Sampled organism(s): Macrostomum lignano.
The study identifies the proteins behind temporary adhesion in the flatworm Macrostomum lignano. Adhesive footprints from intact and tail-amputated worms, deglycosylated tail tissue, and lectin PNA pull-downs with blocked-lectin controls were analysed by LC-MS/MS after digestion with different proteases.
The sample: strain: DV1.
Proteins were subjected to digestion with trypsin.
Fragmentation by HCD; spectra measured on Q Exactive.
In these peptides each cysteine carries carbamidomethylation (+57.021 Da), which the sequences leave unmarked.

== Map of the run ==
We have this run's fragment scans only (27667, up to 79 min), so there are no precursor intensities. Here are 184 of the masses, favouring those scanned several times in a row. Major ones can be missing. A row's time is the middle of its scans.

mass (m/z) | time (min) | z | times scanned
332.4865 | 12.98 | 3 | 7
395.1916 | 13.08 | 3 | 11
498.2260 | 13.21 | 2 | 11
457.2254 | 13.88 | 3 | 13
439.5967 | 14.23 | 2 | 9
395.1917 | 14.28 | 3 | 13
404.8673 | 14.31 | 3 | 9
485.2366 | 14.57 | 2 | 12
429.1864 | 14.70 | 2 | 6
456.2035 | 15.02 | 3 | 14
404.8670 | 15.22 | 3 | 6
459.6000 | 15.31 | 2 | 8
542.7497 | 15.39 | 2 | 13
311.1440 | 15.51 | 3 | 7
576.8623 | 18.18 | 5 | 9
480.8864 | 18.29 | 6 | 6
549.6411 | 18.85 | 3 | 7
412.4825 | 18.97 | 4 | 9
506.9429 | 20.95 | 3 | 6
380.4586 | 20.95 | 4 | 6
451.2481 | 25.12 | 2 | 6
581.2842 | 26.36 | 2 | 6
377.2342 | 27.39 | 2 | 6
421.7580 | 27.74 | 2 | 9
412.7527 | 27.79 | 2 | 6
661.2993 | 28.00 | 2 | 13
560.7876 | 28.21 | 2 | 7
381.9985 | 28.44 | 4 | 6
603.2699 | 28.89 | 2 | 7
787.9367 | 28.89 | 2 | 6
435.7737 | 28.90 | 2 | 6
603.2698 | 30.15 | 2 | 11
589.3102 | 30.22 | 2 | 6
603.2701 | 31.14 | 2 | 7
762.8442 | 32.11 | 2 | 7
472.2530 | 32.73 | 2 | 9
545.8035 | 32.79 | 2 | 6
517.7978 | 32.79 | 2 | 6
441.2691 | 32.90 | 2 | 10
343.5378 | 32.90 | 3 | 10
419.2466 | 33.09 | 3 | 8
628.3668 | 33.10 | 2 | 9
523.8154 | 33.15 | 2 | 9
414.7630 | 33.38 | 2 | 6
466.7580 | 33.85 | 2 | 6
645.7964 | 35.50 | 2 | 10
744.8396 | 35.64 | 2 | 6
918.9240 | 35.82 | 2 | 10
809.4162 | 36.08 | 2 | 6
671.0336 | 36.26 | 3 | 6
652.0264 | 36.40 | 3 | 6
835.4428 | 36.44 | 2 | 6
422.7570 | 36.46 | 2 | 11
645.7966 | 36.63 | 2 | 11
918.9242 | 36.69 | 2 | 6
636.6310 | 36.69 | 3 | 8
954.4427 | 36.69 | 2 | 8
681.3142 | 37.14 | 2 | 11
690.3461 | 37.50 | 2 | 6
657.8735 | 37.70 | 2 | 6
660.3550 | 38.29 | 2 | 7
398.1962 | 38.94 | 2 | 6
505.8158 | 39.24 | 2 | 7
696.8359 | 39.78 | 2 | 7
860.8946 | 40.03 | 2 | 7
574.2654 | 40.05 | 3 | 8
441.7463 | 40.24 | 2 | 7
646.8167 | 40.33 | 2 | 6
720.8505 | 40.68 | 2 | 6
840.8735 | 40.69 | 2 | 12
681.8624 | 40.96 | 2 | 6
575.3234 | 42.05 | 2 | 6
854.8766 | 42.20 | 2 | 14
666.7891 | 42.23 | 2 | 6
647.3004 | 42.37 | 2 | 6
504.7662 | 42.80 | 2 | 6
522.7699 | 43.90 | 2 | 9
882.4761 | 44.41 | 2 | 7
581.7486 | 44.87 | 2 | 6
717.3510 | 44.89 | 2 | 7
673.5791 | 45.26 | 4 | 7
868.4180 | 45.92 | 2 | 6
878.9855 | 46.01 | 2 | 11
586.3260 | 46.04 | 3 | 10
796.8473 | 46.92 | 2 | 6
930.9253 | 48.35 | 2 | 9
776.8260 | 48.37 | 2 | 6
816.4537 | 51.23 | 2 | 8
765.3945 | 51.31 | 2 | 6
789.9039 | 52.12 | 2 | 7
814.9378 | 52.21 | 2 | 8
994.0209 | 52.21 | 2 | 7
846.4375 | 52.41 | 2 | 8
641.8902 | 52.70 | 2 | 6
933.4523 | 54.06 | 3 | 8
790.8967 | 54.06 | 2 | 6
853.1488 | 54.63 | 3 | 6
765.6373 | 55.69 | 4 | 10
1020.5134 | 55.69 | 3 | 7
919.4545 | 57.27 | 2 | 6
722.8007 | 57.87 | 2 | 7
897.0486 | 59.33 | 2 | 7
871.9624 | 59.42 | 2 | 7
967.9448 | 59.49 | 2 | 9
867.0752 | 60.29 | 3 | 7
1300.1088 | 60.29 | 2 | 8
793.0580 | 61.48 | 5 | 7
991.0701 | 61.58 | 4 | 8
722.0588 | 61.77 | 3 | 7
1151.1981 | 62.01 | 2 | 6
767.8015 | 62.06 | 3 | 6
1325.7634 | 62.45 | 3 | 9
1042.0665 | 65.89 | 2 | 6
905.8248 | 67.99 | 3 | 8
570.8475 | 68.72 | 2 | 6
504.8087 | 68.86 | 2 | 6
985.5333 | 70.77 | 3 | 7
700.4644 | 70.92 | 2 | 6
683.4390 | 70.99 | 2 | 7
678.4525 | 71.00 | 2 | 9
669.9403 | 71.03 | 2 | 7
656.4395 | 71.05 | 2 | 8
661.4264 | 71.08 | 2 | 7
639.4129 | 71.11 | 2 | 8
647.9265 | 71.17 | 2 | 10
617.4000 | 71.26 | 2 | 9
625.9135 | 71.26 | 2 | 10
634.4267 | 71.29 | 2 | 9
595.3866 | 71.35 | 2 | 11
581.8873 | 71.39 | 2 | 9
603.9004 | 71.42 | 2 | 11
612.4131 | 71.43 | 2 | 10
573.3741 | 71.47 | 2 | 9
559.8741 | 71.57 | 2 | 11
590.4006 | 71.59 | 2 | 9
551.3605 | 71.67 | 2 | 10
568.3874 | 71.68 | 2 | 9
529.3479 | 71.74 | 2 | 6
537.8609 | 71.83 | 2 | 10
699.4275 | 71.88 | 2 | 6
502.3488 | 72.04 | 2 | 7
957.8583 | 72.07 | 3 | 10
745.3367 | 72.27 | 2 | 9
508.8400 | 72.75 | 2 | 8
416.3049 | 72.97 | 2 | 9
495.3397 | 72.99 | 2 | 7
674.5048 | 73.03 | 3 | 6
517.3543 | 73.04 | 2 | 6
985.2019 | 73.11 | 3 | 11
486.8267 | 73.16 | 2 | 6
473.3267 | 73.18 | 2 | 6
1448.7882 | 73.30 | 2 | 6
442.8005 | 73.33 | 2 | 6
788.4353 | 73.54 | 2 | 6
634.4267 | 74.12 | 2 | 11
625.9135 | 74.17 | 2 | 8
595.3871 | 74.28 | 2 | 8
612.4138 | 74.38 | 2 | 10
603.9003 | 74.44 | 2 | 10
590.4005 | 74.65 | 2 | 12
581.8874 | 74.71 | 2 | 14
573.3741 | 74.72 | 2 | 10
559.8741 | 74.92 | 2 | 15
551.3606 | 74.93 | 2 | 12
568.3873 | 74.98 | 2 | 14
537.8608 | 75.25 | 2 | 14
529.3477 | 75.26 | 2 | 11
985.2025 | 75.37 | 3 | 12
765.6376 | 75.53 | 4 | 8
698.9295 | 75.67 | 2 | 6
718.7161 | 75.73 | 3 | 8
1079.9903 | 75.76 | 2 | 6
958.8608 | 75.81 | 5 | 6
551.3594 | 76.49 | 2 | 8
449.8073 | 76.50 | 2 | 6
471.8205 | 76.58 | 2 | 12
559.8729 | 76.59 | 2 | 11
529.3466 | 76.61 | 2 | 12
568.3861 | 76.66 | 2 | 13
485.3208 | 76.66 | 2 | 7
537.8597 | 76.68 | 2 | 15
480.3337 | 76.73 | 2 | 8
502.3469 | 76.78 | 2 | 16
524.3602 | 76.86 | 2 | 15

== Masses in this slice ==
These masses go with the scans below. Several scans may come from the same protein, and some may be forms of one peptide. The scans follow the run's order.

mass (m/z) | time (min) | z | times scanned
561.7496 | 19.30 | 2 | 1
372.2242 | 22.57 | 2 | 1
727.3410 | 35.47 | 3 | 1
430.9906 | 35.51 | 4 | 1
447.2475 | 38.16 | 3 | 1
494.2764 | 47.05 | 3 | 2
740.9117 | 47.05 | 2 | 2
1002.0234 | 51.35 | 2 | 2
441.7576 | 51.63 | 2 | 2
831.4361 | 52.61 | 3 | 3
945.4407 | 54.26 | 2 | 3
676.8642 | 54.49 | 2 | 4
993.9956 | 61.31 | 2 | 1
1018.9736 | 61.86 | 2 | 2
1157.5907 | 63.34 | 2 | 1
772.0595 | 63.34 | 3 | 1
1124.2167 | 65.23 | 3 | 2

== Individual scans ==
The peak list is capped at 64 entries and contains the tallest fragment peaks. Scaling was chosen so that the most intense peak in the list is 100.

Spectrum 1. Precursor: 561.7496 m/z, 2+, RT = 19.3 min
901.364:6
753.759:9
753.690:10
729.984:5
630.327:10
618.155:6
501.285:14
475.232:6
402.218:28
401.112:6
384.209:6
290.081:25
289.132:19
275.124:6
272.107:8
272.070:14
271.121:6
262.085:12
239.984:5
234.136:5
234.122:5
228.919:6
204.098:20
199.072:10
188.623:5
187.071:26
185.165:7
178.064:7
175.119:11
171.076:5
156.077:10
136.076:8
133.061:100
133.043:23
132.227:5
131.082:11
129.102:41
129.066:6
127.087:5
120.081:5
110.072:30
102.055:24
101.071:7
Fragment matches: {"133.061": "y(1)", "204.098": "y(2)", "289.132": "b(2)", "402.218": "b(3)", "501.285": "b(4)", "630.327": "b(5)", "187.071": "y(2)-NH3", "271.121": "b(2)-H2O", "272.107": "b(2)-NH3", "384.209": "b(3)-H2O", "133.043": "a(1)", "262.085": "int. EC-CO", "272.070": "int. EC-H2O", "290.081": "int. EC", "102.055": "imm E"}
Putative IDs:
#1 CKIVECEAN | probable, 95%
Protein: VWFD domain-containing protein (A0A1I8GGF5)

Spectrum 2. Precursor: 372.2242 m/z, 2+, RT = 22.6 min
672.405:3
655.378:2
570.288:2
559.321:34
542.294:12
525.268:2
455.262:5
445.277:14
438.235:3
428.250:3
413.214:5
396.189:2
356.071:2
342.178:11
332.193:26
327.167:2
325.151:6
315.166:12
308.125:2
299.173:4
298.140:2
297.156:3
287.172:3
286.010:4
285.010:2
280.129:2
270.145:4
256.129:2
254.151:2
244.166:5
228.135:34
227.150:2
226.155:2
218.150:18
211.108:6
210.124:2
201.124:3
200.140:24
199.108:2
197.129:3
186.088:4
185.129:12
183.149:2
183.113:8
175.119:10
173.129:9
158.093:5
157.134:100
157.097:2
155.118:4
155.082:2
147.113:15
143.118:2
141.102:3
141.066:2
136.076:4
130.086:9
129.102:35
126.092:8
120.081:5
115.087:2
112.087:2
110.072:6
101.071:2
Fragment matches: {"147.113": "y(1)", "218.150": "y(2)", "332.193": "y(3)", "445.277": "y(4)", "559.321": "y(5)", "672.405": "y(6)", "185.129": "b(2)", "299.173": "b(3)", "129.102": "y(1)-H2O", "130.086": "y(1)-NH3", "200.140": "y(2)-H2O", "201.124": "y(2)-NH3", "315.166": "y(3)-NH3", "428.250": "y(4)-NH3", "542.294": "y(5)-NH3", "655.378": "y(6)-NH3", "157.134": "a(2)", "158.093": "int. NA-CO", "186.088": "int. NA", "228.135": "int. LN", "342.178": "int. NLN", "413.214": "int. NLNA", "455.262": "int. LNLN"}
Putative IDs:
#1 ALNLNAK | confident, 99%
Protein: EF-hand domain-containing protein (BOX15_Mlig012703g3, A0A267H0I8)

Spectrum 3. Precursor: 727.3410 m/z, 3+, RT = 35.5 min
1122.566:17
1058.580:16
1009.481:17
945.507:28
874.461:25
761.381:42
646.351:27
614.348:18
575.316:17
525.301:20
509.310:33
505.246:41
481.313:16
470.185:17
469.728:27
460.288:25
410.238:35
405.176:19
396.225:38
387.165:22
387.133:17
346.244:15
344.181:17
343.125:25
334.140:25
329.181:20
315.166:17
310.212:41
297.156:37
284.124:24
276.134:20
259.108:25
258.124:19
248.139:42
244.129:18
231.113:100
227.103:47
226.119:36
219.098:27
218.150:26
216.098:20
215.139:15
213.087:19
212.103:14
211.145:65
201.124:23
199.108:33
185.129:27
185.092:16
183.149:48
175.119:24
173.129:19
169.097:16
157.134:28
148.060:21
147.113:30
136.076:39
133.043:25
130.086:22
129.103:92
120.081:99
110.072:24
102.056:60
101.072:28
Fragment matches: {"147.113": "y(1)", "218.150": "y(2)", "346.244": "y(3)", "460.288": "y(4)", "575.316": "y(5)", "646.351": "y(6)", "761.381": "y(7)", "874.461": "y(8)", "945.507": "y(9)", "1058.580": "y(10)", "276.134": "b(2)", "405.176": "b(3)", "129.103": "y(1)-H2O", "130.086": "y(1)-NH3", "201.124": "y(2)-NH3", "315.166": "y(6)-NH3++", "258.124": "b(2)-H2O", "259.108": "b(2)-NH3", "387.165": "b(3)-H2O", "101.072": "a(1)", "248.139": "a(2)", "344.181": "int. TEL", "387.133": "int. PEC", "102.056": "imm E", "120.081": "imm F", "133.043": "imm C(cam)"}
Putative IDs:
#1 QFEPECTTELALDADNKAK | confident, 99%
Protein: VWFD domain-containing protein (A0A1I8GGF5)

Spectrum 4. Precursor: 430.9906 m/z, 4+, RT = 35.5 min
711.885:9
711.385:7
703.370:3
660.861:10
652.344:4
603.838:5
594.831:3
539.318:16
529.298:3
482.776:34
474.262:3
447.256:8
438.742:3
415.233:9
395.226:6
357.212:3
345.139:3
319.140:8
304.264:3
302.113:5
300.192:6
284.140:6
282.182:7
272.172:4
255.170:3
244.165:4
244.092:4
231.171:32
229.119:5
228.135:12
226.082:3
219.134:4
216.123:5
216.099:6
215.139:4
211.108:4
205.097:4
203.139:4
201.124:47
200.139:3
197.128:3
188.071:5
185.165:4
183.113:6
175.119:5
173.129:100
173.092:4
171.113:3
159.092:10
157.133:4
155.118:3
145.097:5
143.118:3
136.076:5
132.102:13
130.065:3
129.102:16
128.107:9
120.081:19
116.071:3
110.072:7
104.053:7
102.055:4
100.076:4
Fragment matches: {"175.119": "y(1)", "272.172": "y(2)", "447.256": "y(7)++", "482.776": "y(8)++", "539.318": "y(9)++", "603.838": "y(10)++", "660.861": "y(11)++", "711.385": "y(12)++", "201.124": "b(2)", "300.192": "b(3)", "395.226": "y(6)-NH3++", "438.742": "y(7)-NH3++", "474.262": "y(8)-NH3++", "594.831": "y(10)-H2O++", "652.344": "y(11)-NH3++", "183.113": "b(2)-H2O", "282.182": "b(3)-H2O", "173.129": "a(2)", "216.099": "int. TN", "226.082": "int. NE-H2O", "244.092": "int. NE", "345.139": "int. TNE", "102.055": "imm E", "110.072": "imm H", "711.885": "y(12)++ M+1"}
Putative IDs:
#1 SLVTNEIASHLRQPR | confident, 99%
Protein: VWFD domain-containing protein (A0A1I8GGF5)

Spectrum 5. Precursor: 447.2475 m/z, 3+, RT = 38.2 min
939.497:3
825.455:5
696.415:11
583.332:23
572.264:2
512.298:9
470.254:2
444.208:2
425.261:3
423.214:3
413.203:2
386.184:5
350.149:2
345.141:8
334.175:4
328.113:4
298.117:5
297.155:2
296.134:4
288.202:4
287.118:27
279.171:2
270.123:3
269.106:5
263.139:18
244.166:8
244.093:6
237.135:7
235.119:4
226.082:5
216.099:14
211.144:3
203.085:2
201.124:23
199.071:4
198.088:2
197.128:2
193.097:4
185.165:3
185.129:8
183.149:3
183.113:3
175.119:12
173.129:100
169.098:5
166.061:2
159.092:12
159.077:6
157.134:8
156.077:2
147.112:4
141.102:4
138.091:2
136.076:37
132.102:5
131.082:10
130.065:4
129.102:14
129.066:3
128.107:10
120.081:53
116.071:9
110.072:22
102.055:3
Against scan 4, this peptide measures about 381.21 Da lighter. Shared peaks include scan 4's b(2) and y(1). Moved by the same mass, divided by the ion's charge: that scan's y(11)++ to 470.254 (y(8)++ here).
Fragment matches: {"175.119": "y(1)", "288.202": "y(2)", "425.261": "y(3)", "512.298": "y(4)", "583.332": "y(5)", "696.415": "y(6)", "825.455": "y(7)", "939.497": "y(8)", "470.254": "y(8)++", "201.124": "b(2)", "183.113": "b(2)-H2O", "173.129": "a(2)", "296.134": "int. ASH", "345.141": "int. TNE", "444.208": "int. VTNE", "102.055": "imm E", "110.072": "imm H"}
Putative IDs:
#1 SLVTNEIASHLR | confident, 99%
Protein: VWFD domain-containing protein (A0A1I8GGF5)

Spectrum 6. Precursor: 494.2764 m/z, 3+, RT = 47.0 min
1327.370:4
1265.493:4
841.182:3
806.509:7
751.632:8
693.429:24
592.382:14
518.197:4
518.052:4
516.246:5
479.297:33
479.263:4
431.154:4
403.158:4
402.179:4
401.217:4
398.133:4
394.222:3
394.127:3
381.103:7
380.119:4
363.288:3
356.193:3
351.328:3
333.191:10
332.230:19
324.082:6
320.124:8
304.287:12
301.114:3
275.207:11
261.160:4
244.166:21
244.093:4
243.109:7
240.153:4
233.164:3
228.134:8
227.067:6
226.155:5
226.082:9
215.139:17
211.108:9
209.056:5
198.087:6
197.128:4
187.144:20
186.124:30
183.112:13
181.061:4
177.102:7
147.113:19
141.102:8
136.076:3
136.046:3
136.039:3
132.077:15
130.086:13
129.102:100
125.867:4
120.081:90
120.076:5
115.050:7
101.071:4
Fragment matches: {"147.113": "y(1)", "275.207": "y(2)", "332.230": "y(3)", "479.297": "y(4)", "240.153": "y(4)++", "592.382": "y(5)", "693.429": "y(6)", "806.509": "y(7)", "228.134": "b(2)", "356.193": "b(3)", "129.102": "y(1)-H2O", "130.086": "y(1)-NH3", "211.108": "b(2)-NH3", "301.114": "int. QDG", "320.124": "int. DGF", "333.191": "int. FGK", "101.071": "imm Q", "120.081": "imm F"}
Putative IDs:
#1 INQDGFLTLFGKK | confident, 99%
Protein: EF-hand domain-containing protein (BOX15_Mlig012703g3, A0A267H0I8)

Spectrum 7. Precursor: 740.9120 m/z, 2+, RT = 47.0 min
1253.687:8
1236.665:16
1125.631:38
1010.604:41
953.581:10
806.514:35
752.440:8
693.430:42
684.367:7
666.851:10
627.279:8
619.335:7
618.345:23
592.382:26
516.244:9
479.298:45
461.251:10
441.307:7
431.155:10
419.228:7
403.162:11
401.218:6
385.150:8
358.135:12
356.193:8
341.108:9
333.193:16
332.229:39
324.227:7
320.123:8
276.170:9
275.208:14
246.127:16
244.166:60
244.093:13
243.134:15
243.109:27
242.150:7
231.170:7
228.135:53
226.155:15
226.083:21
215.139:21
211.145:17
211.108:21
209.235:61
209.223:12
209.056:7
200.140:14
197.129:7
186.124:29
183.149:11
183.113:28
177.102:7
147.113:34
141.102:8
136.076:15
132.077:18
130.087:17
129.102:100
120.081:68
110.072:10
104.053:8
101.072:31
Same neutral mass as scan 6, in a different charge state and at about the same time. Shared peaks include that scan's b(3), y(1), y(2), y(3), y(4), y(5), y(6) and y(7).
Fragment matches: {"147.113": "y(1)", "275.208": "y(2)", "332.229": "y(3)", "479.298": "y(4)", "592.382": "y(5)", "693.430": "y(6)", "806.514": "y(7)", "953.581": "y(8)", "1010.604": "y(9)", "1125.631": "y(10)", "1253.687": "y(11)", "684.367": "y(12)++", "228.135": "b(2)", "356.193": "b(3)", "129.102": "y(1)-H2O", "130.087": "y(1)-NH3", "1236.665": "y(11)-NH3", "618.345": "y(11)-H2O++", "211.108": "b(2)-NH3", "200.140": "a(2)", "186.124": "int. GK", "197.129": "int. LT-H2O", "215.139": "int. LT", "243.109": "int. NQ", "244.093": "int. QD", "320.123": "int. DGF", "333.193": "int. FGK", "358.135": "int. NQD", "419.228": "int. GFLT", "101.072": "imm Q", "120.081": "imm F"}
Putative IDs:
#1 INQDGFLTLFGKK | confident, 99%
Protein: EF-hand domain-containing protein (BOX15_Mlig012703g3, A0A267H0I8)

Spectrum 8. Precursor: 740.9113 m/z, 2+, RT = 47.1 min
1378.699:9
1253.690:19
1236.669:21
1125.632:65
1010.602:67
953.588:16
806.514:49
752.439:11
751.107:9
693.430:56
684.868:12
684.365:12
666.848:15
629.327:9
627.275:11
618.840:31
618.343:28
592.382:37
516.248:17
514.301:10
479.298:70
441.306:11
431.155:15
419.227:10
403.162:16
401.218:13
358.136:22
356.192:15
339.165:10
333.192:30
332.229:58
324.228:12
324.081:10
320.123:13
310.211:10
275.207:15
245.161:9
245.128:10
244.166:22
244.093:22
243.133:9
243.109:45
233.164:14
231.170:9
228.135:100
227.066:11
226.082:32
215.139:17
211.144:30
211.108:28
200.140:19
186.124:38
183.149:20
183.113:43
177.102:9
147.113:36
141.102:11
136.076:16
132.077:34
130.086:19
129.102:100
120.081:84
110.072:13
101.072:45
The same neutral mass as scan 6, in a different charge state and at about the same time. The peaks in common include that scan's b(3), y(1), y(2), y(3), y(4), y(5), y(6) and y(7).
Fragment matches: {"147.113": "y(1)", "275.207": "y(2)", "332.229": "y(3)", "479.298": "y(4)", "592.382": "y(5)", "693.430": "y(6)", "806.514": "y(7)", "953.588": "y(8)", "1010.602": "y(9)", "1125.632": "y(10)", "1253.690": "y(11)", "684.365": "y(12)++", "228.135": "b(2)", "356.192": "b(3)", "129.102": "y(1)-H2O", "130.086": "y(1)-NH3", "1236.669": "y(11)-NH3", "618.343": "y(11)-H2O++", "618.840": "y(11)-NH3++", "211.108": "b(2)-NH3", "339.165": "b(3)-NH3", "200.140": "a(2)", "186.124": "int. GK", "215.139": "int. LT", "243.109": "int. NQ", "244.093": "int. QD", "320.123": "int. DGF", "333.192": "int. FGK", "358.136": "int. NQD", "419.227": "int. GFLT", "101.072": "imm Q", "120.081": "imm F", "684.868": "y(12)++ M+1"}
Putative IDs:
#1 INQDGFLTLFGKK | confident, 99%
Protein: EF-hand domain-containing protein (BOX15_Mlig012703g3, A0A267H0I8)

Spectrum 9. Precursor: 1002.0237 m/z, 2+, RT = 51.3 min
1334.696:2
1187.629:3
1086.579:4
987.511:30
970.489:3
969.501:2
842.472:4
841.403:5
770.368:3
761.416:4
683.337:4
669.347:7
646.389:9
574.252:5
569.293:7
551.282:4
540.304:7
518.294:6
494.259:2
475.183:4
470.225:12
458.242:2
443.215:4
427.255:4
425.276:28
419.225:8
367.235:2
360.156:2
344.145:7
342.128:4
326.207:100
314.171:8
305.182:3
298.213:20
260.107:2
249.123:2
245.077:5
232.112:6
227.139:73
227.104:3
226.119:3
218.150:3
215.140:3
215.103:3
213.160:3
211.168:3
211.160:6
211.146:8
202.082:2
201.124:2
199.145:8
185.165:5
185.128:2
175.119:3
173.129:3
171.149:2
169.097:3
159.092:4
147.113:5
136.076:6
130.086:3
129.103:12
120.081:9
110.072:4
Fragment matches: {"147.113": "y(1)", "218.150": "y(2)", "305.182": "y(3)", "419.225": "y(4)", "518.294": "y(5)", "646.389": "y(6)", "761.416": "y(7)", "987.511": "y(9)", "494.259": "y(9)++", "1086.579": "y(10)", "1187.629": "y(11)", "1334.696": "y(12)", "227.139": "b(2)", "326.207": "b(3)", "425.276": "b(4)", "540.304": "b(5)", "669.347": "b(6)", "129.103": "y(1)-H2O", "130.086": "y(1)-NH3", "201.124": "y(2)-NH3", "969.501": "y(9)-H2O", "970.489": "y(9)-NH3", "199.145": "a(2)", "298.213": "a(3)", "185.165": "int. LV-CO", "202.082": "int. NS", "213.160": "int. LV", "215.103": "int. VD", "227.104": "int. PE", "245.077": "int. DE", "249.123": "int. FT", "314.171": "int. VVD", "342.128": "int. PED", "344.145": "int. VDE", "427.255": "int. LVVD", "443.215": "int. VVDE", "470.225": "int. PEDK", "569.293": "int. PEDKV", "683.337": "int. PEDKVN", "120.081": "imm F"}
Putative IDs:
#1 (ac)-ALVVDEFTVPEDKVNSAK | confident, 99%
Protein: EF-hand domain-containing protein (BOX15_Mlig012703g3, A0A267H0I8)

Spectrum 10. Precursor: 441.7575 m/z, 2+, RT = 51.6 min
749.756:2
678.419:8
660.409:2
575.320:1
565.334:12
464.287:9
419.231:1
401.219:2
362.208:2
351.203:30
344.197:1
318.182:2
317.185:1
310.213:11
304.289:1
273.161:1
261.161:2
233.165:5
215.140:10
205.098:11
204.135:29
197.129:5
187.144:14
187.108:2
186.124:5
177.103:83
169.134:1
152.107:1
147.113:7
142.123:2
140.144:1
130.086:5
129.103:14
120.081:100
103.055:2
Fragment matches: {"147.113": "y(1)", "204.135": "y(2)", "351.203": "y(3)", "464.287": "y(4)", "565.334": "y(5)", "678.419": "y(6)", "205.098": "b(2)", "318.182": "b(3)", "419.231": "b(4)", "129.103": "y(1)-H2O", "130.086": "y(1)-NH3", "186.124": "y(2)-H2O", "187.108": "y(2)-NH3", "660.409": "y(6)-H2O", "401.219": "b(4)-H2O", "177.103": "a(2)", "187.144": "int. LT-CO", "197.129": "int. LT-H2O", "215.140": "int. LT", "233.165": "int. FL-CO", "261.161": "int. FL", "344.197": "int. FLT-H2O", "362.208": "int. FLT", "120.081": "imm F"}
Putative IDs:
#1 GFLTLFGK | confident, 99%
Protein: EF-hand domain-containing protein (BOX15_Mlig012703g3, A0A267H0I8)

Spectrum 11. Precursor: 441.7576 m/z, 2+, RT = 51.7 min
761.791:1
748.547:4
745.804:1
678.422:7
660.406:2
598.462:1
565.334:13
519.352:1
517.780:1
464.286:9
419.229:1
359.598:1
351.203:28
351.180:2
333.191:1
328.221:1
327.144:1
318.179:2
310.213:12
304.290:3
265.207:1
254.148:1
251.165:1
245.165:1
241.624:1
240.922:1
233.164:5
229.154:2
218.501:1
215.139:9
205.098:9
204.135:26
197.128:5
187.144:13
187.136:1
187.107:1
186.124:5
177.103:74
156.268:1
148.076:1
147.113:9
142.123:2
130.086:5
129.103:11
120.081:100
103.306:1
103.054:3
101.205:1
Same precursor as scan 10 and at about the same time. The peaks in common include scan 10's b(3), b(4), y(1), y(2), y(3), y(4), y(5) and y(6).
Fragment matches: {"147.113": "y(1)", "204.135": "y(2)", "351.203": "y(3)", "464.286": "y(4)", "565.334": "y(5)", "678.422": "y(6)", "205.098": "b(2)", "318.179": "b(3)", "419.229": "b(4)", "129.103": "y(1)-H2O", "130.086": "y(1)-NH3", "186.124": "y(2)-H2O", "187.107": "y(2)-NH3", "333.191": "y(3)-H2O", "660.406": "y(6)-H2O", "177.103": "a(2)", "187.144": "int. LT-CO", "197.128": "int. LT-H2O", "215.139": "int. LT", "310.213": "int. LTL-H2O", "328.221": "int. LTL", "120.081": "imm F"}
Putative IDs:
#1 GFLTLFGK | confident, 99%
Protein: EF-hand domain-containing protein (BOX15_Mlig012703g3, A0A267H0I8)

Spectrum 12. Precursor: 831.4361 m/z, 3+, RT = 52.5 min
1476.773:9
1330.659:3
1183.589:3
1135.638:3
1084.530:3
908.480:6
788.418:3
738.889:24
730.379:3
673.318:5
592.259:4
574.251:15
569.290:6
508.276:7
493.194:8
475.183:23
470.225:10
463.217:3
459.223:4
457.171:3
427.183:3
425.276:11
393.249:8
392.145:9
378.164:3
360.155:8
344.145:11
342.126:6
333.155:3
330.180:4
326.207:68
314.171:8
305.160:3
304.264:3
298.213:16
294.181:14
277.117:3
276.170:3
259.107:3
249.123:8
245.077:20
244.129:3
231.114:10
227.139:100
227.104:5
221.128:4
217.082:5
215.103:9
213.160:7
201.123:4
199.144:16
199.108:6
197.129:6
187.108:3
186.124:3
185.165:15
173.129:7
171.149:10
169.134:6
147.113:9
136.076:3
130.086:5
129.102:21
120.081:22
Relative to scan 9, the neutral mass is about 489.25 Da heavier. The peaks in common include that scan's b(2), b(3), b(4) and y(1). Shifted by that mass, divided by the ion's charge: that scan's y(4) to 908.480 (y(8) here), y(6) to 1135.638 (y(10) here), y(9) to 1476.773 (y(13) here), y(9)++ to 738.889 (y(13)++ here).
Fragment matches: {"147.113": "y(1)", "294.181": "y(2)", "393.249": "y(3)", "197.129": "y(3)++", "508.276": "y(4)", "908.480": "y(8)", "1135.638": "y(10)", "1476.773": "y(13)", "738.889": "y(13)++", "788.418": "y(14)++", "227.139": "b(2)", "326.207": "b(3)", "425.276": "b(4)", "129.102": "y(1)-H2O", "130.086": "y(1)-NH3", "276.170": "y(2)-H2O", "730.379": "y(13)-NH3++", "199.144": "a(2)", "298.213": "a(3)", "173.129": "int. TV-CO", "185.165": "int. LV-CO", "187.108": "int. VD-CO", "199.108": "int. PE-CO", "201.123": "int. TV", "213.160": "int. LV", "215.103": "int. VD", "217.082": "int. DE-CO", "221.128": "int. FT-CO", "227.104": "int. PE", "231.114": "int. FT-H2O", "244.129": "int. DK", "245.077": "int. DE", "249.123": "int. FT", "259.107": "int. EF-H2O", "277.117": "int. EF", "314.171": "int. VVD", "344.145": "int. VDE", "360.155": "int. EFT-H2O", "378.164": "int. EFT", "392.145": "int. DEF", "470.225": "int. PEDK", "493.194": "int. DEFT", "569.290": "int. PEDKV", "120.081": "imm F"}
Putative IDs:
#1 (ac)-ALVVDEFTVPEDKVNSAKDVFK | confident, 99%
Protein: EF-hand domain-containing protein (BOX15_Mlig012703g3, A0A267H0I8)

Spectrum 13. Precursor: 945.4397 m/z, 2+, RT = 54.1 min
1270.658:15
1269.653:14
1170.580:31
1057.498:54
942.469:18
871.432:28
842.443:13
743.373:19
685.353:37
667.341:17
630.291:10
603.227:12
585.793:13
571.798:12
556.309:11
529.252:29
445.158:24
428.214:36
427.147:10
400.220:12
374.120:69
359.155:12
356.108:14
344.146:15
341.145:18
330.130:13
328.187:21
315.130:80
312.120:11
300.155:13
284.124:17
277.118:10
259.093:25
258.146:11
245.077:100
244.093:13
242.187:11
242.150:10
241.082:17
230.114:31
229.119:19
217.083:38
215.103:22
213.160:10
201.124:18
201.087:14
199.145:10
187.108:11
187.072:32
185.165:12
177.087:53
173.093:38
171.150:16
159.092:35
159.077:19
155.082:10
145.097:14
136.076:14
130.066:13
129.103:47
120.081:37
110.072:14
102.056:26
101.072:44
Fragment matches: {"177.087": "y(2)", "187.072": "b(2)", "315.130": "b(3)", "428.214": "b(4)", "556.309": "b(5)", "685.353": "b(6)", "871.432": "b(7)", "942.469": "b(8)", "1057.498": "b(9)", "529.252": "b(9)++", "1170.580": "b(10)", "585.793": "b(10)++", "1269.653": "b(11)", "230.114": "y(3)-H2O", "359.155": "y(4)-H2O", "603.227": "y(6)-H2O", "667.341": "b(6)-H2O", "159.077": "a(2)", "400.220": "a(4)", "300.155": "int. ADL", "312.120": "int. EEA-H2O", "328.187": "int. DLV", "330.130": "int. EEA", "344.146": "int. VDE", "356.108": "int. DEE-H2O", "374.120": "int. DEE", "445.158": "int. DEEA", "101.072": "imm Q", "102.056": "imm E", "159.092": "imm W", "1270.658": "b(11) M+1"}
Putative IDs:
#1 ADQLKEWADLVDEEATG | confident, 99%
Protein: EF-hand domain-containing protein (BOX15_Mlig012703g3, A0A267H0I8)

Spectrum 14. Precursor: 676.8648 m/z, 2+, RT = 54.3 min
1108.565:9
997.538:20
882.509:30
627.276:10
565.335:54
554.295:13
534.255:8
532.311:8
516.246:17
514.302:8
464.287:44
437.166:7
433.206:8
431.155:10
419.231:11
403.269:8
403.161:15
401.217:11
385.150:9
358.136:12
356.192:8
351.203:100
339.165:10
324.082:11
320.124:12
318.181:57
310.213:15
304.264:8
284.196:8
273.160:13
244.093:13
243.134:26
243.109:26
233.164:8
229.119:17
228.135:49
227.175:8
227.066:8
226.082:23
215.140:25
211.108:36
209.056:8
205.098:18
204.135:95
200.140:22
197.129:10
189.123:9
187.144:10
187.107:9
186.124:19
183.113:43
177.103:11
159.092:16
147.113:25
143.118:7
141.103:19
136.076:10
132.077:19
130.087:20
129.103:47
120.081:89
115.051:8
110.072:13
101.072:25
Against scan 6, the neutral mass is about 128.09 Da lighter. Recurring here: that scan's b(2), b(3) and y(1). Shifted by that mass: scan 6's y(3) to 204.135 (y(2) here), y(4) to 351.203 (y(3) here), y(5) to 464.287 (y(4) here), y(6) to 565.335 (y(5) here).
Fragment matches: {"147.113": "y(1)", "204.135": "y(2)", "351.203": "y(3)", "464.287": "y(4)", "565.335": "y(5)", "882.509": "y(8)", "997.538": "y(9)", "228.135": "b(2)", "356.192": "b(3)", "129.103": "y(1)-H2O", "130.087": "y(1)-NH3", "186.124": "y(2)-H2O", "187.107": "y(2)-NH3", "1108.565": "y(10)-NH3", "554.295": "y(10)-H2O++", "211.108": "b(2)-NH3", "339.165": "b(3)-NH3", "200.140": "a(2)", "177.103": "int. GF-CO", "187.144": "int. LT-CO", "197.129": "int. LT-H2O", "205.098": "int. GF", "215.140": "int. LT", "243.109": "int. NQ", "244.093": "int. QD", "318.181": "int. GFL", "320.124": "int. DGF", "358.136": "int. NQD", "419.231": "int. GFLT", "433.206": "int. DGFL", "101.072": "imm Q", "120.081": "imm F"}
Putative IDs:
#1 INQDGFLTLFGK | confident, 99%
Protein: EF-hand domain-containing protein (BOX15_Mlig012703g3, A0A267H0I8)

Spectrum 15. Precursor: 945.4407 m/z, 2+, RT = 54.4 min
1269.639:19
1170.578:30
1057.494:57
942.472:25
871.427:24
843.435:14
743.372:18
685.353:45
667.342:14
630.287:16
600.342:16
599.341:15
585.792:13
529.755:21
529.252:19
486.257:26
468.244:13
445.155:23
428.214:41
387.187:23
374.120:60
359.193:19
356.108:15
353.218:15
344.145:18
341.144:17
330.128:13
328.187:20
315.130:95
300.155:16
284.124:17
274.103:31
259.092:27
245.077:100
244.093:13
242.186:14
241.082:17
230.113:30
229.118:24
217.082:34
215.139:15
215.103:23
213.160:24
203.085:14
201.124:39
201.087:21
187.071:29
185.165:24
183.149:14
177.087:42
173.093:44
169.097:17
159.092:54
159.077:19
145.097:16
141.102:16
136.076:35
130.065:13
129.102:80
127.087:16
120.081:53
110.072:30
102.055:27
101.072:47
Same precursor as scan 13 and at about the same time. Recurring here: that scan's b(7), b(8), b(9), b(9)++, b(10), b(10)++, b(11) and y(2).
Fragment matches: {"177.087": "y(2)", "187.071": "b(2)", "315.130": "b(3)", "428.214": "b(4)", "685.353": "b(6)", "871.427": "b(7)", "942.472": "b(8)", "1057.494": "b(9)", "529.252": "b(9)++", "1170.578": "b(10)", "585.792": "b(10)++", "1269.639": "b(11)", "230.113": "y(3)-H2O", "667.342": "b(6)-H2O", "159.077": "a(2)", "843.435": "a(7)", "300.155": "int. ADL", "328.187": "int. DLV", "330.128": "int. EEA", "344.145": "int. VDE", "356.108": "int. DEE-H2O", "374.120": "int. DEE", "445.155": "int. DEEA", "101.072": "imm Q", "102.055": "imm E", "159.092": "imm W", "529.755": "b(9)++ M+1"}
Putative IDs:
#1 ADQLKEWADLVDEEATG | confident, 99%
Protein: EF-hand domain-containing protein (BOX15_Mlig012703g3, A0A267H0I8)

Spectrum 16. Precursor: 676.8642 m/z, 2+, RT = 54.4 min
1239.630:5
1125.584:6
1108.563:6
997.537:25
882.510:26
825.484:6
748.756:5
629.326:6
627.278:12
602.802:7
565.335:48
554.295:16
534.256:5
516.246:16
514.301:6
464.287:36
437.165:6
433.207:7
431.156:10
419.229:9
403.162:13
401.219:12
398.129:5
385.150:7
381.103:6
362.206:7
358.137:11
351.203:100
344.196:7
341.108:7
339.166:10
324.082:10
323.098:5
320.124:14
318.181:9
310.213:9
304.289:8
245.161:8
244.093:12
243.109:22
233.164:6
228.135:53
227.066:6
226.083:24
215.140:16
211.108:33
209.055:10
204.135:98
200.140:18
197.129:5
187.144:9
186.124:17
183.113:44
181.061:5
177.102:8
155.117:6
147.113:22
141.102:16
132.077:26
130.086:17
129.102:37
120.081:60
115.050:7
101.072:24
The same precursor as scan 14 and at about the same time. Recurring here: that scan's b(2), y(1), y(2), y(3), y(4), y(5), y(8) and y(9).
Fragment matches: {"147.113": "y(1)", "204.135": "y(2)", "351.203": "y(3)", "464.287": "y(4)", "565.335": "y(5)", "825.484": "y(7)", "882.510": "y(8)", "997.537": "y(9)", "1239.630": "y(11)", "228.135": "b(2)", "129.102": "y(1)-H2O", "130.086": "y(1)-NH3", "186.124": "y(2)-H2O", "1108.563": "y(10)-NH3", "554.295": "y(10)-H2O++", "211.108": "b(2)-NH3", "339.166": "b(3)-NH3", "200.140": "a(2)", "187.144": "int. LT-CO", "197.129": "int. LT-H2O", "215.140": "int. LT", "243.109": "int. NQ", "244.093": "int. QD", "318.181": "int. GFL", "320.124": "int. DGF", "344.196": "int. FLT-H2O", "358.137": "int. NQD", "362.206": "int. FLT", "419.229": "int. GFLT", "433.207": "int. DGFL", "101.072": "imm Q", "120.081": "imm F"}
Putative IDs:
#1 INQDGFLTLFGK | confident, 99%
Protein: EF-hand domain-containing protein (BOX15_Mlig012703g3, A0A267H0I8)

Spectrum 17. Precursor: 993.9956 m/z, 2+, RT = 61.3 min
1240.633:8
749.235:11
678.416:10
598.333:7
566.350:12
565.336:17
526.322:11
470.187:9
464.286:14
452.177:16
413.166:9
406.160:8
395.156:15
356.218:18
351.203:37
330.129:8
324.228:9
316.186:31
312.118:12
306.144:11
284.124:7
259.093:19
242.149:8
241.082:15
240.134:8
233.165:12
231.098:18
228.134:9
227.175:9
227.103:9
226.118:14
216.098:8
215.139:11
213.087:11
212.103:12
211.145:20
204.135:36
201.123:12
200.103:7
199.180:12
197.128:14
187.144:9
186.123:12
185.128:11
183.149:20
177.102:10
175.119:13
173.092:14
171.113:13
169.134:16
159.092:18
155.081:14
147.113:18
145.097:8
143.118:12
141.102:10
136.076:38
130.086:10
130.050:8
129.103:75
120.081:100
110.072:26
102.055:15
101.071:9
Relative to scan 14, the neutral mass is about 634.26 Da heavier. Shared peaks include that scan's y(1), y(2), y(3), y(4) and y(5).
Fragment matches: {"147.113": "y(1)", "204.135": "y(2)", "351.203": "y(3)", "464.286": "y(4)", "565.336": "y(5)", "678.416": "y(6)", "259.093": "b(2)", "330.129": "b(3)", "129.103": "y(1)-H2O", "130.086": "y(1)-NH3", "186.123": "y(2)-H2O", "241.082": "b(2)-H2O", "312.118": "b(3)-H2O", "413.166": "b(4)-H2O", "470.187": "b(5)-H2O", "102.055": "a(1)", "231.098": "a(2)", "306.144": "int. TGF", "101.071": "imm Q", "120.081": "imm F"}
Putative IDs:
#1 EEATGFINQDGFLTLFGK | probable, 90%
Protein: EF-hand domain-containing protein (BOX15_Mlig012703g3, A0A267H0I8)

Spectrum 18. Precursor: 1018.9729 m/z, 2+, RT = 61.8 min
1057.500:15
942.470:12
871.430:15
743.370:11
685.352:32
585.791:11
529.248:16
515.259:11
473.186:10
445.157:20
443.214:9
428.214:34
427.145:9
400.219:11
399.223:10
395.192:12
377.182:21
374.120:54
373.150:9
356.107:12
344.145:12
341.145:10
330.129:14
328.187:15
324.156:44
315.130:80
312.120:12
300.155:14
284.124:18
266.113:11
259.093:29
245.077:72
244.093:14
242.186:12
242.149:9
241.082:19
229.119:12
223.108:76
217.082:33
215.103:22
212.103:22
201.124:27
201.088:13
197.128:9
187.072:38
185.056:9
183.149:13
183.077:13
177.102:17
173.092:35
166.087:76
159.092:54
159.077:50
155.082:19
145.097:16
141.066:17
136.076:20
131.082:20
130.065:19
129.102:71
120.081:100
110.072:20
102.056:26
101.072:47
Relative to scan 15, this peptide measures about 147.06 Da heavier. Recurring here: scan 15's b(3), b(4), b(6), b(7), b(8), b(9), b(9)++ and b(10)++. Shifted by that mass: scan 15's y(2) to 324.156 (y(3) here).
Fragment matches: {"166.087": "y(1)", "223.108": "y(2)", "324.156": "y(3)", "395.192": "y(4)", "187.072": "b(2)", "315.130": "b(3)", "428.214": "b(4)", "685.352": "b(6)", "871.430": "b(7)", "942.470": "b(8)", "1057.500": "b(9)", "529.248": "b(9)++", "585.791": "b(10)++", "377.182": "y(4)-H2O", "159.077": "a(2)", "400.219": "a(4)", "145.097": "int. AT-CO", "155.082": "int. AT-H2O", "173.092": "int. AT", "183.077": "int. EA-H2O", "201.088": "int. EA", "201.124": "int. DL-CO", "215.103": "int. VD", "217.082": "int. DE-CO", "229.119": "int. DL", "241.082": "int. EE-H2O", "242.149": "int. QL", "242.186": "int. LK", "244.093": "int. DQ", "245.077": "int. DE", "259.093": "int. EE", "300.155": "int. ADL", "312.120": "int. EEA-H2O", "328.187": "int. DLV", "330.129": "int. EEA", "344.145": "int. VDE", "356.107": "int. DEE-H2O", "373.150": "int. WAD", "374.120": "int. DEE", "399.223": "int. ADLV", "443.214": "int. DLVD", "445.157": "int. DEEA", "473.186": "int. VDEE", "515.259": "int. KEWA", "101.072": "imm Q", "102.056": "imm E", "120.081": "imm F", "159.092": "imm W"}
Putative IDs:
#1 ADQLKEWADLVDEEATGF | confident, 99%
Protein: EF-hand domain-containing protein (BOX15_Mlig012703g3, A0A267H0I8)

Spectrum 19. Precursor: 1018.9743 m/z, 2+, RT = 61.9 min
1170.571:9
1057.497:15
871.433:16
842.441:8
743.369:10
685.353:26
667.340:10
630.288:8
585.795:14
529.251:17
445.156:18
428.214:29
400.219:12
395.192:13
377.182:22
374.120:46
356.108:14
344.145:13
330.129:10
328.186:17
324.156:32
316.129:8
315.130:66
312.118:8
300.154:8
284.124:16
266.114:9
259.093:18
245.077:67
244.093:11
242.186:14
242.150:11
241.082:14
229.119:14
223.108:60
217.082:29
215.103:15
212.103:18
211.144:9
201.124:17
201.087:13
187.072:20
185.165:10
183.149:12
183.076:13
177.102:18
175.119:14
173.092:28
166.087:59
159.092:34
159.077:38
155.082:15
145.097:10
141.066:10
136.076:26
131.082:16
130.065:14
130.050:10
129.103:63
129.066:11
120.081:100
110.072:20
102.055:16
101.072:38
Same precursor as scan 18 and at about the same time. The peaks in common include that scan's b(7), b(9), b(9)++, b(10)++, y(1), y(2), y(3) and y(4).
Fragment matches: {"166.087": "y(1)", "223.108": "y(2)", "324.156": "y(3)", "395.192": "y(4)", "187.072": "b(2)", "315.130": "b(3)", "428.214": "b(4)", "685.353": "b(6)", "871.433": "b(7)", "1057.497": "b(9)", "529.251": "b(9)++", "1170.571": "b(10)", "585.795": "b(10)++", "377.182": "y(4)-H2O", "667.340": "b(6)-H2O", "159.077": "a(2)", "400.219": "a(4)", "145.097": "int. AT-CO", "155.082": "int. AT-H2O", "173.092": "int. AT", "183.076": "int. EA-H2O", "201.087": "int. EA", "201.124": "int. DL-CO", "215.103": "int. VD", "217.082": "int. DE-CO", "229.119": "int. DL", "241.082": "int. EE-H2O", "242.150": "int. QL", "242.186": "int. LK", "244.093": "int. DQ", "245.077": "int. DE", "259.093": "int. EE", "300.154": "int. ADL", "312.118": "int. EEA-H2O", "316.129": "int. EW", "328.186": "int. DLV", "330.129": "int. EEA", "344.145": "int. VDE", "356.108": "int. DEE-H2O", "374.120": "int. DEE", "445.156": "int. DEEA", "101.072": "imm Q", "102.055": "imm E", "120.081": "imm F", "159.092": "imm W"}
Putative IDs:
#1 ADQLKEWADLVDEEATGF | confident, 99%
Protein: EF-hand domain-containing protein (BOX15_Mlig012703g3, A0A267H0I8)

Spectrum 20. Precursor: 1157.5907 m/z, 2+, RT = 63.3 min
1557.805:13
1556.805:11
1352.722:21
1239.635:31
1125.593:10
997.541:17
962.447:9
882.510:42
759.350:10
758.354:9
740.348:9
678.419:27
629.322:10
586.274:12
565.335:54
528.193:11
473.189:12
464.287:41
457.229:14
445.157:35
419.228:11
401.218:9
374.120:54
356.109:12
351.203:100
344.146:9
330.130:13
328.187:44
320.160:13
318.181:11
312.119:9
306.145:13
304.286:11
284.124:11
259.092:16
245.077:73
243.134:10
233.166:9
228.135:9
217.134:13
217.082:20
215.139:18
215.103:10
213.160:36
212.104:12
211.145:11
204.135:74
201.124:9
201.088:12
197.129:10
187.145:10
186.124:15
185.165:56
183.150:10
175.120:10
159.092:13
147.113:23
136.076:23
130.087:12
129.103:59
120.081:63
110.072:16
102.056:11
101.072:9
Compared with scan 17, the neutral mass is about 327.19 Da heavier. The peaks in common include that scan's y(1), y(2), y(3), y(4), y(5) and y(6). Moved by the same mass: that scan's b(2) to 586.274 (b(5) here).
Fragment matches: {"147.113": "y(1)", "204.135": "y(2)", "351.203": "y(3)", "464.287": "y(4)", "565.335": "y(5)", "678.419": "y(6)", "882.510": "y(8)", "997.541": "y(9)", "1125.593": "y(10)", "1239.635": "y(11)", "1352.722": "y(12)", "1556.805": "y(14)", "213.160": "b(2)", "328.187": "b(3)", "457.229": "b(4)", "586.274": "b(5)", "758.354": "b(7)", "962.447": "b(9)", "129.103": "y(1)-H2O", "130.087": "y(1)-NH3", "186.124": "y(2)-H2O", "740.348": "b(7)-H2O", "185.165": "a(2)", "187.145": "int. LT-CO", "197.129": "int. LT-H2O", "201.088": "int. EA", "215.103": "int. VD", "215.139": "int. LT", "217.082": "int. DE-CO", "228.135": "int. IN", "245.077": "int. DE", "259.092": "int. EE", "306.145": "int. TGF", "312.119": "int. EEA-H2O", "318.181": "int. GFI", "330.130": "int. EEA", "344.146": "int. VDE", "356.109": "int. DEE-H2O", "374.120": "int. DEE", "419.228": "int. TGFI", "445.157": "int. DEEA", "473.189": "int. VDEE", "101.072": "imm Q", "102.056": "imm E", "120.081": "imm F", "1557.805": "y(14) M+1"}
Putative IDs:
#1 LVDEEATGFINQDGFLTLFGK | probable, 90%
Protein: EF-hand domain-containing protein (BOX15_Mlig012703g3, A0A267H0I8)

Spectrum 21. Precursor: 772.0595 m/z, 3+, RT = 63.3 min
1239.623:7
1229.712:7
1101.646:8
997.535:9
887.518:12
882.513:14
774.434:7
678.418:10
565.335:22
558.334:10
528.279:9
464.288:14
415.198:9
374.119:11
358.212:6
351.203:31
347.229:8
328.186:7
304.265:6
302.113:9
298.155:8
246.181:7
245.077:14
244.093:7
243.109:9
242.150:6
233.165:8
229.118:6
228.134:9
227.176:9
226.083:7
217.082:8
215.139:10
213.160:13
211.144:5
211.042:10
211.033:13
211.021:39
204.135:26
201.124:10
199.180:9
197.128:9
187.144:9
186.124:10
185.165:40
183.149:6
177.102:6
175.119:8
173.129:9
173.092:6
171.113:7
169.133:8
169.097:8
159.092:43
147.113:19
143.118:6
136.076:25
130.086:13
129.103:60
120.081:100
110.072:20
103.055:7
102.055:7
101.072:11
The same neutral mass as scan 20, in a different charge state and at about the same time. The peaks in common include that scan's y(1), y(2), y(3), y(4), y(5), y(6), y(8) and y(9).
Fragment matches: {"147.113": "y(1)", "204.135": "y(2)", "351.203": "y(3)", "464.288": "y(4)", "565.335": "y(5)", "678.418": "y(6)", "882.513": "y(8)", "997.535": "y(9)", "213.160": "b(2)", "328.186": "b(3)", "129.103": "y(1)-H2O", "130.086": "y(1)-NH3", "186.124": "y(2)-H2O", "185.165": "a(2)", "374.119": "int. DEE", "101.072": "imm Q", "102.055": "imm E", "120.081": "imm F"}
Putative IDs:
#1 LVDEEATGFINQDGFLTLFGK | confident, 99%
Protein: EF-hand domain-containing protein (BOX15_Mlig012703g3, A0A267H0I8)

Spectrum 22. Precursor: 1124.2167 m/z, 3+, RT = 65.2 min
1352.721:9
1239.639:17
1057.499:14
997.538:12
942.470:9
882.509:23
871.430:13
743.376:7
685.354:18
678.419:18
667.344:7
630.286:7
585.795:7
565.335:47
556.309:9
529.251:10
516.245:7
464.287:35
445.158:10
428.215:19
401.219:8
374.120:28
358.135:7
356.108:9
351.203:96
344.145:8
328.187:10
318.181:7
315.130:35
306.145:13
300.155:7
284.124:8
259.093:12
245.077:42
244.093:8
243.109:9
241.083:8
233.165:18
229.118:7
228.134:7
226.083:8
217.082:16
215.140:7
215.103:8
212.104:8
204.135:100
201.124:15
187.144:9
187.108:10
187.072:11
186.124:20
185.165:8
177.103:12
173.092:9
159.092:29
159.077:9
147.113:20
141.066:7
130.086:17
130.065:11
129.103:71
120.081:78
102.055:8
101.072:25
Relative to scan 20, the neutral mass is about 1056.46 Da heavier. Shared peaks include that scan's y(3), y(4), y(5), y(6), y(8), y(9), y(11) and y(12).
Fragment matches: {"147.113": "y(1)", "204.135": "y(2)", "351.203": "y(3)", "464.287": "y(4)", "565.335": "y(5)", "678.419": "y(6)", "882.509": "y(8)", "997.538": "y(9)", "1239.639": "y(11)", "1352.721": "y(12)", "187.072": "b(2)", "315.130": "b(3)", "428.215": "b(4)", "556.309": "b(5)", "685.354": "b(6)", "871.430": "b(7)", "942.470": "b(8)", "1057.499": "b(9)", "529.251": "b(9)++", "585.795": "b(10)++", "129.103": "y(1)-H2O", "130.086": "y(1)-NH3", "186.124": "y(2)-H2O", "187.108": "y(2)-NH3", "667.344": "b(6)-H2O", "159.077": "a(2)", "173.092": "int. AT", "187.144": "int. LT-CO", "201.124": "int. DL-CO", "215.103": "int. VD", "215.140": "int. LT", "217.082": "int. DE-CO", "228.134": "int. IN", "229.118": "int. DL", "241.083": "int. EE-H2O", "243.109": "int. NQ", "244.093": "int. DQ", "245.077": "int. DE", "259.093": "int. EE", "300.155": "int. ADL", "306.145": "int. TGF", "318.181": "int. GFI", "328.187": "int. DLV", "344.145": "int. VDE", "356.108": "int. DEE-H2O", "358.135": "int. NQD", "374.120": "int. DEE", "445.158": "int. DEEA", "101.072": "imm Q", "102.055": "imm E", "120.081": "imm F", "159.092": "imm W"}
Putative IDs:
#1 ADQLKEWADLVDEEATGFINQDGFLTLFGK | confident, 99%
Protein: EF-hand domain-containing protein (BOX15_Mlig012703g3, A0A267H0I8)

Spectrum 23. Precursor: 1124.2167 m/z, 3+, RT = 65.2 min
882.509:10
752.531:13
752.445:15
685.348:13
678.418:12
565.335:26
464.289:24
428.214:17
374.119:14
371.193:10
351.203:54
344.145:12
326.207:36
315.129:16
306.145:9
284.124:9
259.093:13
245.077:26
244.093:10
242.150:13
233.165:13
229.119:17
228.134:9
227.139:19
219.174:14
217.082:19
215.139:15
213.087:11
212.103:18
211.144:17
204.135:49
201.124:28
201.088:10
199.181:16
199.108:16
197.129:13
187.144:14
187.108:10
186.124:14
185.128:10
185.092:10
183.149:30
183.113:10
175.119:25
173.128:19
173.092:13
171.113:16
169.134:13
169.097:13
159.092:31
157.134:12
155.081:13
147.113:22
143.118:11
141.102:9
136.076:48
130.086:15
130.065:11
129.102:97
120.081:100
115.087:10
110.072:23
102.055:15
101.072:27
Same precursor as scan 22 and at about the same time. Recurring here: scan 22's b(6), y(1), y(2), y(3), y(4), y(5), y(6) and y(8).
Fragment matches: {"147.113": "y(1)", "204.135": "y(2)", "351.203": "y(3)", "464.289": "y(4)", "565.335": "y(5)", "678.418": "y(6)", "882.509": "y(8)", "315.129": "b(3)", "428.214": "b(4)", "685.348": "b(6)", "129.102": "y(1)-H2O", "130.086": "y(1)-NH3", "186.124": "y(2)-H2O", "187.108": "y(2)-NH3", "306.145": "int. TGF", "344.145": "int. VDE", "374.119": "int. DEE", "101.072": "imm Q", "102.055": "imm E", "120.081": "imm F", "159.092": "imm W"}
Putative IDs:
#1 ADQLKEWADLVDEEATGFINQDGFLTLFGK | probable, 90%
Protein: EF-hand domain-containing protein (BOX15_Mlig012703g3, A0A267H0I8)

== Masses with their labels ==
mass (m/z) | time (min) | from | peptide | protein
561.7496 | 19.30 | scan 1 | CKIVECEAN | VWFD domain-containing protein (A0A1I8GGF5)
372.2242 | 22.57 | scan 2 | ALNLNAK | EF-hand domain-containing protein (A0A267H0I8)
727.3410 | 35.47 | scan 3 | QFEPECTTELALDADNKAK | VWFD domain-containing protein (A0A1I8GGF5)
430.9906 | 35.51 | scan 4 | SLVTNEIASHLRQPR | VWFD domain-containing protein (A0A1I8GGF5)
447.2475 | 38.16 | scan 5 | SLVTNEIASHLR | VWFD domain-containing protein (A0A1I8GGF5)
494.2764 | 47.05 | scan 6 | INQDGFLTLFGKK | EF-hand domain-containing protein (A0A267H0I8)
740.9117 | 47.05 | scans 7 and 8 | INQDGFLTLFGKK | EF-hand domain-containing protein (A0A267H0I8)
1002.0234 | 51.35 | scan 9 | (ac)-ALVVDEFTVPEDKVNSAK | EF-hand domain-containing protein (A0A267H0I8)
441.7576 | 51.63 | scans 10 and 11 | GFLTLFGK | EF-hand domain-containing protein (A0A267H0I8)
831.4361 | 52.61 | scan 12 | (ac)-ALVVDEFTVPEDKVNSAKDVFK | EF-hand domain-containing protein (A0A267H0I8)
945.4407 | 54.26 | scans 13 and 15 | ADQLKEWADLVDEEATG | EF-hand domain-containing protein (A0A267H0I8)
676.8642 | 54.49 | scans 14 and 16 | INQDGFLTLFGK | EF-hand domain-containing protein (A0A267H0I8)
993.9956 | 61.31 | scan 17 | EEATGFINQDGFLTLFGK | EF-hand domain-containing protein (A0A267H0I8)
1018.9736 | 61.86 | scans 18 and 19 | ADQLKEWADLVDEEATGF | EF-hand domain-containing protein (A0A267H0I8)
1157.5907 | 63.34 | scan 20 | LVDEEATGFINQDGFLTLFGK | EF-hand domain-containing protein (A0A267H0I8)
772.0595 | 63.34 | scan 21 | LVDEEATGFINQDGFLTLFGK | EF-hand domain-containing protein (A0A267H0I8)
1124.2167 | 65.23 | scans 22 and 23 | ADQLKEWADLVDEEATGFINQDGFLTLFGK | EF-hand domain-containing protein (A0A267H0I8)

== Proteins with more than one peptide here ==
- Scans 1, 3, 4 and 5: 4 peptides of VWFD domain-containing protein (A0A1I8GGF5). These scans cover residues 3846-3864, 3887-3901 and 3916-3924 of its 3924 residues.
- Scans 2, 6, 7, 8, 9, 10, 11, 12, 13, 14, 15, 16, 17, 18, 19, 20, 21, 22 and 23: 11 peptides of EF-hand domain-containing protein (BOX15_Mlig012703g3, A0A267H0I8). These scans cover residues 36-57 and 78-115 of its 188 residues.